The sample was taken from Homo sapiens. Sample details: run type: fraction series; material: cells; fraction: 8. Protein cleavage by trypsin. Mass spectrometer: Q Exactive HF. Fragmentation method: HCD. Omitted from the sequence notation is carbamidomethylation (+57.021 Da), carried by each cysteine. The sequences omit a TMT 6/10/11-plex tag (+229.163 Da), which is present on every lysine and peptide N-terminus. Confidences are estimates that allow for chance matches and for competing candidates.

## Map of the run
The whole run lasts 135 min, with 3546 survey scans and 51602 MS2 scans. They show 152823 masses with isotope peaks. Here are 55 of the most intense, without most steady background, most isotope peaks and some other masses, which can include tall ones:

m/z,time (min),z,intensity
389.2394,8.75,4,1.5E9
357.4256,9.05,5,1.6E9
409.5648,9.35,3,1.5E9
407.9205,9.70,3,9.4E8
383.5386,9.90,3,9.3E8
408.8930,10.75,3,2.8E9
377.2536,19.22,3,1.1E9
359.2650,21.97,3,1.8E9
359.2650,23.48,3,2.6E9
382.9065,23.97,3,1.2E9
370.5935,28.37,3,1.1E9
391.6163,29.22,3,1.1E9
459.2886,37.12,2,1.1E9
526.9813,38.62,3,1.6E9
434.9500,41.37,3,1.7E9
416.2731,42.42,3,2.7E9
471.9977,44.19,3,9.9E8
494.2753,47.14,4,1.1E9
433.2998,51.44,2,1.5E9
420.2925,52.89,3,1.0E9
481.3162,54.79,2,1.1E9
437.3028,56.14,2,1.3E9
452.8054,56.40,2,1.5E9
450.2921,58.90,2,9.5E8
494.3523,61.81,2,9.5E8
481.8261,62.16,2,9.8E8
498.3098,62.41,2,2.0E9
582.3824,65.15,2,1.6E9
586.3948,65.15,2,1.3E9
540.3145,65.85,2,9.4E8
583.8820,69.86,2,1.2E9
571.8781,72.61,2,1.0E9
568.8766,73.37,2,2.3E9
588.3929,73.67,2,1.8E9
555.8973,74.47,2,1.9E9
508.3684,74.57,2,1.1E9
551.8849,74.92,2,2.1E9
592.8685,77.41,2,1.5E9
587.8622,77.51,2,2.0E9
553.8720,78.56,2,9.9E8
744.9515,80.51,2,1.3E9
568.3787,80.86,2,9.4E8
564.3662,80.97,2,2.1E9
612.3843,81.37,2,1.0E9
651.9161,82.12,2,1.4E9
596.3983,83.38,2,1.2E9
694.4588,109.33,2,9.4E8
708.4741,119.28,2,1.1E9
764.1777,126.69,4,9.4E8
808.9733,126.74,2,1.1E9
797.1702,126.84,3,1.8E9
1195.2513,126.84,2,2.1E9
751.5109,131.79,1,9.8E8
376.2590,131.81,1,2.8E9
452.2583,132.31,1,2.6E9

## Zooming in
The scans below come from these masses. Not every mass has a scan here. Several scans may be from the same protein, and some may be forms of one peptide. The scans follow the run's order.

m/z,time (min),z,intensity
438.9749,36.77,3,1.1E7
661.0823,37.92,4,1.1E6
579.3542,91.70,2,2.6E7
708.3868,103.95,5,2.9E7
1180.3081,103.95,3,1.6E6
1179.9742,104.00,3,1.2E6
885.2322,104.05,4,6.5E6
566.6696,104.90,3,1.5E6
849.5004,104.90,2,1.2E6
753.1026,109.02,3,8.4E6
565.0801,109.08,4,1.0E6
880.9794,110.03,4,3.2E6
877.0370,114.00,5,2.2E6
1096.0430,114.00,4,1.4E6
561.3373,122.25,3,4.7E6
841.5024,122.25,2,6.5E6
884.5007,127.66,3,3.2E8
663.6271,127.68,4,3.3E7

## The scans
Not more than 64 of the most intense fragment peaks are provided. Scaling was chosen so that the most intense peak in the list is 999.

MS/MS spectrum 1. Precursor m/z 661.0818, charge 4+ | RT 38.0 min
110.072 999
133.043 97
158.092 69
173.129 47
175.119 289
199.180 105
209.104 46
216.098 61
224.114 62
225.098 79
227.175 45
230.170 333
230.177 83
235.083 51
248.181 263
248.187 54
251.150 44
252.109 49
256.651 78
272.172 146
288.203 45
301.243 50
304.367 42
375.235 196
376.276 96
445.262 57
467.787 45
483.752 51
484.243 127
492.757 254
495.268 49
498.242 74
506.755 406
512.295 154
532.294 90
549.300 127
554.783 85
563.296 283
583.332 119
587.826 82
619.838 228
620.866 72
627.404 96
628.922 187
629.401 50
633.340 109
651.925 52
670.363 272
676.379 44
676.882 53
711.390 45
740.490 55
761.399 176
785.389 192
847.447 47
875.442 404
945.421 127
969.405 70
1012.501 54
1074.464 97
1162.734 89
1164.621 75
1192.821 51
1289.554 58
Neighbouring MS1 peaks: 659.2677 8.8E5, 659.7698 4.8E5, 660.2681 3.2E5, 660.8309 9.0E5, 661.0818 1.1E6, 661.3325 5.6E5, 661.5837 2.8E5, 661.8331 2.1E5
Suggested sequence: TNSTQNHLLLSQECDSAHSLR isolated at M+1
Assignment confidence: 99%
Also possible: none close
Assigned peaks:
ion	m/z
y1	175.12
y2	288.20
y3	375.24
y4	512.30
y4²⁺	256.65
y5	583.33
y6	670.36
y7	785.39
y8	945.42
y9	1074.46
y11	1289.55
b2	445.26
b3	532.29
b4	633.34
b5	761.40
b6	875.44
b7	1012.50
b7²⁺	506.76
b8²⁺	563.30
b9²⁺	619.84
b10²⁺	676.38
y1-NH3	158.09
y4-NH3	495.27
b7-NH3²⁺	498.24
b8-NH3²⁺	554.78
a6	847.45
LL-CO internal	199.18
AH internal	209.10
SQ internal	216.10
NH-CO internal	224.11
HS internal	225.10
LL internal	227.18
HL internal	251.15
NH internal	252.11
imm. H	110.07
imm. C(cam)	133.04
whole tag	230.17
b10²⁺ M+1	676.88

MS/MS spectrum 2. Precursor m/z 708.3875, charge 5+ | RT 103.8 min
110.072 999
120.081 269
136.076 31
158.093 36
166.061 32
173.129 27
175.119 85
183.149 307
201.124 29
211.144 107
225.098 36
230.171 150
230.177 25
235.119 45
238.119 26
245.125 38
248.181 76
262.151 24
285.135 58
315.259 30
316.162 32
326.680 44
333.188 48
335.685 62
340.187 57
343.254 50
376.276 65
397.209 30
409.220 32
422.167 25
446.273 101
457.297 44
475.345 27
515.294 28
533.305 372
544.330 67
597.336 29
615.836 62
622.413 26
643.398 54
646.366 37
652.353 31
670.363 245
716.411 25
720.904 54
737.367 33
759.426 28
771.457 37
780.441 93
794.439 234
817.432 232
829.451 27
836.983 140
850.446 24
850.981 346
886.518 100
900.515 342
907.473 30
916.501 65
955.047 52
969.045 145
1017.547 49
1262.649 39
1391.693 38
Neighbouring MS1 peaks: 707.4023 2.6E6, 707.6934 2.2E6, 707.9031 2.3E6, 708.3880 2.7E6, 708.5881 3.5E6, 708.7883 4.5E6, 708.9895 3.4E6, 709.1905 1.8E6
Suggested sequence: LNSVQSSERPLFLVHPIEGSTTVFHSLASR
Assignment confidence: 99%
Also possible: none close
Assigned peaks:
ion	m/z
y1	175.12
y2	262.15
y3	333.19
y4	446.27
y5	533.31
y6	670.36
y6²⁺	335.69
y7	817.43
y7²⁺	409.22
y8	916.50
y9	1017.55
y12	1262.65
y13	1391.69
b1	343.25
b2	457.30
b3	544.33
b4	643.40
b5	771.46
b9²⁺	615.84
b11²⁺	720.90
b12²⁺	794.44
b13²⁺	850.98
b14²⁺	900.52
b15²⁺	969.05
b15³⁺	646.37
b17³⁺	716.41
b18³⁺	759.43
y1-NH3	158.09
y2-NH3	245.13
y3-NH3	316.16
y5-H2O	515.29
y6-H2O	652.35
y6-H2O²⁺	326.68
a1	315.26
TV-CO internal	173.13
PL-CO internal	183.15
TV internal	201.12
PL internal	211.14
HS internal	225.10
HP internal	235.12
FH internal	285.14
PIE internal	340.19
PIEG internal	397.21
imm. H	110.07
imm. F	120.08
whole tag	230.17

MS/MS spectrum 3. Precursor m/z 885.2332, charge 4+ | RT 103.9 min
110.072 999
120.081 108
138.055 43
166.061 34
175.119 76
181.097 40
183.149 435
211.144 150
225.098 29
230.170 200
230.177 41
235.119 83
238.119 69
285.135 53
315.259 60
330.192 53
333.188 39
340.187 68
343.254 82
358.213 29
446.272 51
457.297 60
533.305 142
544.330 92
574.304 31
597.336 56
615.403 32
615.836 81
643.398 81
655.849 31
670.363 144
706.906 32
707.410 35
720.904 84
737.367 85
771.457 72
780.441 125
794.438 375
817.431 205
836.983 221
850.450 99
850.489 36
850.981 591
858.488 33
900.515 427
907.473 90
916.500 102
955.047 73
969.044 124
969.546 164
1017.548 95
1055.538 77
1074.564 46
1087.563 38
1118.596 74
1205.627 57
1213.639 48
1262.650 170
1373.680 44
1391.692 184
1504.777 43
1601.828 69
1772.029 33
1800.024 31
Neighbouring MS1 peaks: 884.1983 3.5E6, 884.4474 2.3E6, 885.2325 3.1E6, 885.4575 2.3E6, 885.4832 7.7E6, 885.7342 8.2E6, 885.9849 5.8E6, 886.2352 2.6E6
The same neutral mass as scan 2, in a different charge state and at about the same time. Recurring here: that scan's y4, y5, y6, y7, y8, y9, y12 and y13.
Suggested sequence: LNSVQSSERPLFLVHPIEGSTTVFHSLASR
Assignment confidence: 99%
Also possible: none close
Assigned peaks:
ion	m/z
y1	175.12
y3	333.19
y4	446.27
y5	533.31
y6	670.36
y7	817.43
y8	916.50
y9	1017.55
y10	1118.60
y11	1205.63
y12	1262.65
y13	1391.69
y14	1504.78
y15	1601.83
b1	343.25
b2	457.30
b3	544.33
b4	643.40
b5	771.46
b6	858.49
b8	1074.56
b9²⁺	615.84
b11²⁺	720.90
b12²⁺	794.44
b13²⁺	850.98
b14	1800.02
b14²⁺	900.52
b15²⁺	969.04
y13-H2O	1373.68
b9-NH3	1213.64
b10-NH3²⁺	655.85
a1	315.26
a4	615.40
a14	1772.03
PL-CO internal	183.15
PL internal	211.14
HS internal	225.10
HP internal	235.12
FH internal	285.14
PIE internal	340.19
PLF internal	358.21
imm. H	110.07
imm. F	120.08
whole tag	230.17
b15²⁺ M+1	969.55

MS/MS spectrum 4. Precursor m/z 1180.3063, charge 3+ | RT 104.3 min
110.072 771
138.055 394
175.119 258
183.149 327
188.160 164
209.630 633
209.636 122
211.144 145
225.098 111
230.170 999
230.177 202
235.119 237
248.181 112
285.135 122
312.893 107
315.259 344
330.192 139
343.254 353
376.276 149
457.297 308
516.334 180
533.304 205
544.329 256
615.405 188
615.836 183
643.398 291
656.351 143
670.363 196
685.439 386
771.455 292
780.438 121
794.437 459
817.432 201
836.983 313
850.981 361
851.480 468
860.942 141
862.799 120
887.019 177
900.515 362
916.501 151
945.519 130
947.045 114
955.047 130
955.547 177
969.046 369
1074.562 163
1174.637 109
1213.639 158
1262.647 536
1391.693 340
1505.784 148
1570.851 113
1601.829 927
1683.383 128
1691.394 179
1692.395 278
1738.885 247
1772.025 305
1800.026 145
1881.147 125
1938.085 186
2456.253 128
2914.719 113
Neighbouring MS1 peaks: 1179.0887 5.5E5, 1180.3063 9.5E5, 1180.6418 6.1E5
Suggested sequence: LNSVQSSERPLFLVHPIEGSTTVFHSLASR isolated at M+1
Assignment confidence: 99%
Also possible: none close
Assigned peaks:
ion	m/z
y1	175.12
y5	533.30
y6	670.36
y7	817.43
y8	916.50
y12	1262.65
y13	1391.69
y15	1601.83
y16	1738.89
b1	343.25
b2	457.30
b3	544.33
b4	643.40
b5	771.46
b7	945.52
b8	1074.56
b9²⁺	615.84
b12²⁺	794.44
b13²⁺	850.98
b14	1800.03
b14²⁺	900.52
b15²⁺	969.05
y16-H2O²⁺	860.94
b9-NH3	1213.64
b12-NH3	1570.85
a1	315.26
a3	516.33
a4	615.41
a14	1772.03
PL-CO internal	183.15
PL internal	211.14
HS internal	225.10
HP internal	235.12
FH internal	285.14
imm. H	110.07
whole tag	230.17
b13²⁺ M+1	851.48

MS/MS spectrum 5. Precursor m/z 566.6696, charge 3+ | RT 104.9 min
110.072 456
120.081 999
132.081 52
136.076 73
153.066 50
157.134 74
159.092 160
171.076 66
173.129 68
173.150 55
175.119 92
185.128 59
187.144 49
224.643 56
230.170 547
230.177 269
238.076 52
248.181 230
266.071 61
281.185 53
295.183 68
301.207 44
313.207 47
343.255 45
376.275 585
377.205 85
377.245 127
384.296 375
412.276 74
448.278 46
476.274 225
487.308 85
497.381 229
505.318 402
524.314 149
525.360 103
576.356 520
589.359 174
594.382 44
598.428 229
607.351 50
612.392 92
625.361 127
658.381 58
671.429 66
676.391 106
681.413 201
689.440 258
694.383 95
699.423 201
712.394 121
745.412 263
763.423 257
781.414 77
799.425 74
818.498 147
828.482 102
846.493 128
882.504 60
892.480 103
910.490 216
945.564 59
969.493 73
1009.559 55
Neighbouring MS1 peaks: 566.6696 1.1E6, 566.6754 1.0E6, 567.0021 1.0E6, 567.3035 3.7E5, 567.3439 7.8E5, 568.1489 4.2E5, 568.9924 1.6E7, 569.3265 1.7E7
Suggested sequence: M(ox)VLSSFVLAEK
Assignment confidence: 99%
Also possible: none close
Assigned peaks:
ion	m/z
y1	376.28
y2	505.32
y3	576.36
y4	689.44
b1	377.21
b2	476.27
b3	589.36
b4	676.39
b5	763.42
b6	910.49
b7	1009.56
y2-H2O	487.31
y4-H2O	671.43
b2-CH4SO	412.28
b3-CH4SO	525.36
b4-CH4SO	612.39
b4-H2O	658.38
b5-CH4SO	699.42
b5-H2O	745.41
b6-CH4SO	846.49
b6-H2O	892.48
b7-CH4SO	945.56
a2	448.28
LA-CO internal	157.13
LA internal	185.13
imm. F	120.08
whole tag	230.17

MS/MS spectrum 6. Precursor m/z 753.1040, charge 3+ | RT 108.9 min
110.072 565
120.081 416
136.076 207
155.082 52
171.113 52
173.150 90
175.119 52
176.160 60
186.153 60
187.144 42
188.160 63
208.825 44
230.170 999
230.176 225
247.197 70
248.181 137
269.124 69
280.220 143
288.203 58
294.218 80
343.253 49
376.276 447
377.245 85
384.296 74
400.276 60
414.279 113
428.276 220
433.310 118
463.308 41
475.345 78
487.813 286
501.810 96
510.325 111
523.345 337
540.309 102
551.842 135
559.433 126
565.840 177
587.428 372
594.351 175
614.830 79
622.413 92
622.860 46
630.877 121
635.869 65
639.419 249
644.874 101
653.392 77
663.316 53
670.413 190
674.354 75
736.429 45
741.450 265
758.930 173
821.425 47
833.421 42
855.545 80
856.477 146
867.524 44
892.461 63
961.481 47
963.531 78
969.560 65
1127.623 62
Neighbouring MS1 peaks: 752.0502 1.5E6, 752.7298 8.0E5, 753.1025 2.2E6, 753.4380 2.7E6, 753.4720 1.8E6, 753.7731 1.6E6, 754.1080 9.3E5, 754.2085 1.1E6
Suggested sequence: KPGNFQGTLDAFFK
Assignment confidence: 99%
Also possible: none close
Assigned peaks:
ion	m/z
y1	376.28
y2	523.35
y3	670.41
y4	741.45
y5	856.48
y6	969.56
y8	1127.62
b1	587.43
b1²⁺	294.22
b4	855.55
b4²⁺	428.28
b5²⁺	501.81
b6²⁺	565.84
b7²⁺	594.35
b8²⁺	644.87
b10²⁺	758.93
y3-NH3	653.39
b8-H2O²⁺	635.87
a1	559.43
PG internal	155.08
PGN internal	269.12
imm. F	120.08
whole tag	230.17

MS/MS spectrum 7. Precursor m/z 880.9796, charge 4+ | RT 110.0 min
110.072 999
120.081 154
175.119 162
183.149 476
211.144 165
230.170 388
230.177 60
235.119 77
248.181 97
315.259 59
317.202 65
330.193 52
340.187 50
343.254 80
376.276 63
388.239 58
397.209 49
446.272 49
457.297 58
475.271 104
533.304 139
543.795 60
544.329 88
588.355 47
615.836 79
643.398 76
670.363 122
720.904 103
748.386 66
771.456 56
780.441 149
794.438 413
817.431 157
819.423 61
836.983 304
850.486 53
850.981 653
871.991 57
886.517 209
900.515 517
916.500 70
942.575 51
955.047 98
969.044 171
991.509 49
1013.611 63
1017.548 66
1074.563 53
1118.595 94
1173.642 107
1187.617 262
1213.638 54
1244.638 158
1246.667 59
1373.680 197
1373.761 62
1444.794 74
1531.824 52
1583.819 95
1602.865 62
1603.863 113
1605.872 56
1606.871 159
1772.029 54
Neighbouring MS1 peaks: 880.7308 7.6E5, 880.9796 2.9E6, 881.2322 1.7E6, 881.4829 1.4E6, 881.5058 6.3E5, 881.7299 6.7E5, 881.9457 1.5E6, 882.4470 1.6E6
Suggested sequence: not identified

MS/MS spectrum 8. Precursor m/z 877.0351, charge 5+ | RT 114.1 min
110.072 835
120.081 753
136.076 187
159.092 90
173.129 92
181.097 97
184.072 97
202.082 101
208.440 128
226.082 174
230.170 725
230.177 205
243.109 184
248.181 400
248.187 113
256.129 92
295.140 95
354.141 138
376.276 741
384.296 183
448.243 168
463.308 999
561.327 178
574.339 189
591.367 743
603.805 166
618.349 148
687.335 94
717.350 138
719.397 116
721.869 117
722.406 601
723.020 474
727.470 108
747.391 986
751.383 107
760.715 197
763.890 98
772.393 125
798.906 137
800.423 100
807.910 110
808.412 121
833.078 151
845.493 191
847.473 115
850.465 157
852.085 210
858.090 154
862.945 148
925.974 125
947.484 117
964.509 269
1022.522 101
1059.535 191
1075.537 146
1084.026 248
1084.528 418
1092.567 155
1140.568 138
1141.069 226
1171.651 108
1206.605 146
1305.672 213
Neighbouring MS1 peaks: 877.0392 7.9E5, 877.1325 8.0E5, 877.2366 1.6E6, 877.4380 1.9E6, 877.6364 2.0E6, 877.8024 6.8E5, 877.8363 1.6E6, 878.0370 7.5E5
Suggested sequence: SMIGEPTNFVHTAHVGSGDLFSGMNSVSSIQNQMQSK
Assignment confidence: 99%
Also possible: none close
Assigned peaks:
ion	m/z
y1	376.28
y2	463.31
y3	591.37
y4	722.41
y5	850.47
y6	964.51
y7	1092.57
b2	448.24
b3	561.33
b4	618.35
b5	747.39
b8	1059.54
b9	1206.61
b10	1305.67
b11²⁺	721.87
b12²⁺	772.39
b13²⁺	807.91
b15²⁺	925.97
b19²⁺	1084.03
b19³⁺	723.02
b20²⁺	1140.57
b20³⁺	760.72
y3-NH3	574.34
y6-NH3	947.48
y7-NH3	1075.54
b13-H2O²⁺	798.91
a5	719.40
NS-H2O internal	184.07
NS internal	202.08
QN internal	243.11
imm. H	110.07
imm. F	120.08
whole tag	230.17
b13²⁺ M+1	808.41
b19²⁺ M+1	1084.53
b20²⁺ M+1	1141.07

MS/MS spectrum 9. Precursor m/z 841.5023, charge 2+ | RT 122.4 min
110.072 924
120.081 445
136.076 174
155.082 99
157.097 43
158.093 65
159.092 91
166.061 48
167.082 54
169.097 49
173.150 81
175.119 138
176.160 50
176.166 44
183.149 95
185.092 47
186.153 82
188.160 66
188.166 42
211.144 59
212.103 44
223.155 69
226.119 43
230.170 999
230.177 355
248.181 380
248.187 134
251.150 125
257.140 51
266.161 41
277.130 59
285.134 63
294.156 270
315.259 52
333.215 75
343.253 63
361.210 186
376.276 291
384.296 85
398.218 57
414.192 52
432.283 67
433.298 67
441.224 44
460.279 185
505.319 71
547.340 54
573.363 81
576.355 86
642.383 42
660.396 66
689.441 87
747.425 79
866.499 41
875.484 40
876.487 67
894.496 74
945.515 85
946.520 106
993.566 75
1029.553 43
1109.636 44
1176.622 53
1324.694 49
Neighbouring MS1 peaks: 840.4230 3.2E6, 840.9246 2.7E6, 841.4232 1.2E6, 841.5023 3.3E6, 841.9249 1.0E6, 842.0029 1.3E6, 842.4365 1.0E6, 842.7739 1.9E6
Against scan 5, this peptide measures about 16.00 Da lighter. Shared peaks include scan 5's y1, y2, y3 and y4. Moved by the same mass: that scan's b1 to 361.21, b2 to 460.28, b3 to 573.36, b4 to 660.40, b5 to 747.43.
Suggested sequence: MVLSSFVLAEK
Assignment confidence: 99%
Also possible: none close
Assigned peaks:
ion	m/z
y1	376.28
y2	505.32
y3	576.36
y4	689.44
y8	1109.64
b1	361.21
b2	460.28
b3	573.36
b4	660.40
b5	747.43
b6	894.50
b7	993.57
b4-H2O	642.38
b6-H2O	876.49
a1	333.22
a2	432.28
a6	866.50
imm. F	120.08
whole tag	230.17

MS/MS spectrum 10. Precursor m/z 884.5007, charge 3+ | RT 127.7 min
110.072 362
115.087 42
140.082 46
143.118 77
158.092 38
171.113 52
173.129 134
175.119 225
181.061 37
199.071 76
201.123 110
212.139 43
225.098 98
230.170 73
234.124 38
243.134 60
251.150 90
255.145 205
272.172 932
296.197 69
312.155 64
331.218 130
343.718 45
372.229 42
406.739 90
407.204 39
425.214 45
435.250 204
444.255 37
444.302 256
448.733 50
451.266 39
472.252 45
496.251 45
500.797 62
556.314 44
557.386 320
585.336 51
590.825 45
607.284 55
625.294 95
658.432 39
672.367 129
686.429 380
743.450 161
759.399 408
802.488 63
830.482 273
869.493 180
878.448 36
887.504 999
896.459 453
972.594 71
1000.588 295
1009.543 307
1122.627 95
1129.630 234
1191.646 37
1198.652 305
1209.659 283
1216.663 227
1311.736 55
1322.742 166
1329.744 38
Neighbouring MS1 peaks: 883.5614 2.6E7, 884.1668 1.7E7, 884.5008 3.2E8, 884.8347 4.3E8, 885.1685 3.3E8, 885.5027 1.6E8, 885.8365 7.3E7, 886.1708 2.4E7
Suggested sequence: TLLEGSGLESIISIIHSSLAEPR
Assignment confidence: 99%
Also possible: none close
Assigned peaks:
ion	m/z
y1	175.12
y2	272.17
y4	472.25
y5	585.34
y6	672.37
y7	759.40
y8	896.46
y8²⁺	448.73
y9	1009.54
y10	1122.63
y11	1209.66
y12	1322.74
b1	331.22
b2	444.30
b3	557.39
b4	686.43
b5	743.45
b6	830.48
b7	887.50
b8	1000.59
b9	1129.63
b10	1216.66
b11	1329.74
y1-NH3	158.09
y2-NH3	255.15
y8-H2O	878.45
y11-H2O	1191.65
b7-H2O	869.49
b10-H2O	1198.65
b11-H2O	1311.74
a4	658.43
a6	802.49
a8	972.59
GL-CO internal	143.12
GL internal	171.11
SI-CO internal	173.13
SI internal	201.12
HS internal	225.10
LE internal	243.13
IH internal	251.15
IHSS internal	425.21
SIIH internal	451.27
imm. H	110.07
whole tag	230.17

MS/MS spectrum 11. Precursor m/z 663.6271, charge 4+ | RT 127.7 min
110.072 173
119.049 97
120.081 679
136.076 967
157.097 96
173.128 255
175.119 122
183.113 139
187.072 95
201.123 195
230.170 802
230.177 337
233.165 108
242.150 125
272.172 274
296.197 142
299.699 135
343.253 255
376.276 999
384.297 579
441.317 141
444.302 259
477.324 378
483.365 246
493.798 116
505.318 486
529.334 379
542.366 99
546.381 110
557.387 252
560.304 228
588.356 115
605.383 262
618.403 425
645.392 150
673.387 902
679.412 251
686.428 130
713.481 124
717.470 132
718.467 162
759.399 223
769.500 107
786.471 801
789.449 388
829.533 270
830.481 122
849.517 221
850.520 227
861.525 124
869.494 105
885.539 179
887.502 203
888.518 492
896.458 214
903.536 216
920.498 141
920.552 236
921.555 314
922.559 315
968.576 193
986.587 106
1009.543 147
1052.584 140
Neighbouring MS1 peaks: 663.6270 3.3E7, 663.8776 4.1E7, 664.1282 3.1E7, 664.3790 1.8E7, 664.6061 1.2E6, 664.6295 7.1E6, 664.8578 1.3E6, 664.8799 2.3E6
The same neutral mass as scan 10, in a different charge state and at about the same time. The peaks in common include scan 10's b4, b6, b7, y1, y2, y7, y8 and y9.
Suggested sequence: TLLEGSGLESIISIIHSSLAEPR
Assignment confidence: 90%
Also possible: none close
Assigned peaks:
ion	m/z
y1	175.12
y2	272.17
y7	759.40
y8	896.46
y9	1009.54
b2	444.30
b3	557.39
b4	686.43
b6	830.48
b7	887.50
b7-H2O	869.49
imm. H	110.07
whole tag	230.17

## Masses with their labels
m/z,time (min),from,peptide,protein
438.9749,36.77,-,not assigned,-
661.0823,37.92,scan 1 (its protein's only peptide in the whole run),TNSTQNHLLLSQECDSAHSLR isolated at M+1,AKAP10 (rests on one peptide)
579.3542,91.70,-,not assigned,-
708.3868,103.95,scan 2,LNSVQSSERPLFLVHPIEGSTTVFHSLASR,FASN
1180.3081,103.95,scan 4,LNSVQSSERPLFLVHPIEGSTTVFHSLASR isolated at M+1,FASN
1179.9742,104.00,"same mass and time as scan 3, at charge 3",LNSVQSSERPLFLVHPIEGSTTVFHSLASR,FASN
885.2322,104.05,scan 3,LNSVQSSERPLFLVHPIEGSTTVFHSLASR,FASN
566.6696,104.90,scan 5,M(ox)VLSSFVLAEK,FASN
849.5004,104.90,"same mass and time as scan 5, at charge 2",M(ox)VLSSFVLAEK,FASN
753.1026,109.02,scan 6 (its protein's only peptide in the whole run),KPGNFQGTLDAFFK,SLC25A40 (rests on one peptide)
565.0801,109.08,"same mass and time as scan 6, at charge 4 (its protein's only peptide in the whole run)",KPGNFQGTLDAFFK,SLC25A40 (rests on one peptide)
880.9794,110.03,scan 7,not assigned,-
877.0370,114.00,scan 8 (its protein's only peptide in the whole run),SMIGEPTNFVHTAHVGSGDLFSGMNSVSSIQNQMQSK,CDC42SE2 (rests on one peptide)
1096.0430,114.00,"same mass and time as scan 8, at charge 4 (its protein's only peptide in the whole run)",SMIGEPTNFVHTAHVGSGDLFSGMNSVSSIQNQMQSK,CDC42SE2 (rests on one peptide)
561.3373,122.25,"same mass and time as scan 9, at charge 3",MVLSSFVLAEK,FASN
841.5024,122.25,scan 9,MVLSSFVLAEK,FASN
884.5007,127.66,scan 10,TLLEGSGLESIISIIHSSLAEPR,FASN
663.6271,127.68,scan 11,TLLEGSGLESIISIIHSSLAEPR,FASN

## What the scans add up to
- Scans 2, 3, 4, 5, 9, 10 and 11: 3 peptides of Fatty acid synthase (FASN, P49327). These scans cover residues 2104-2114, 2234-2263 and 2483-2505 of its 2511 residues.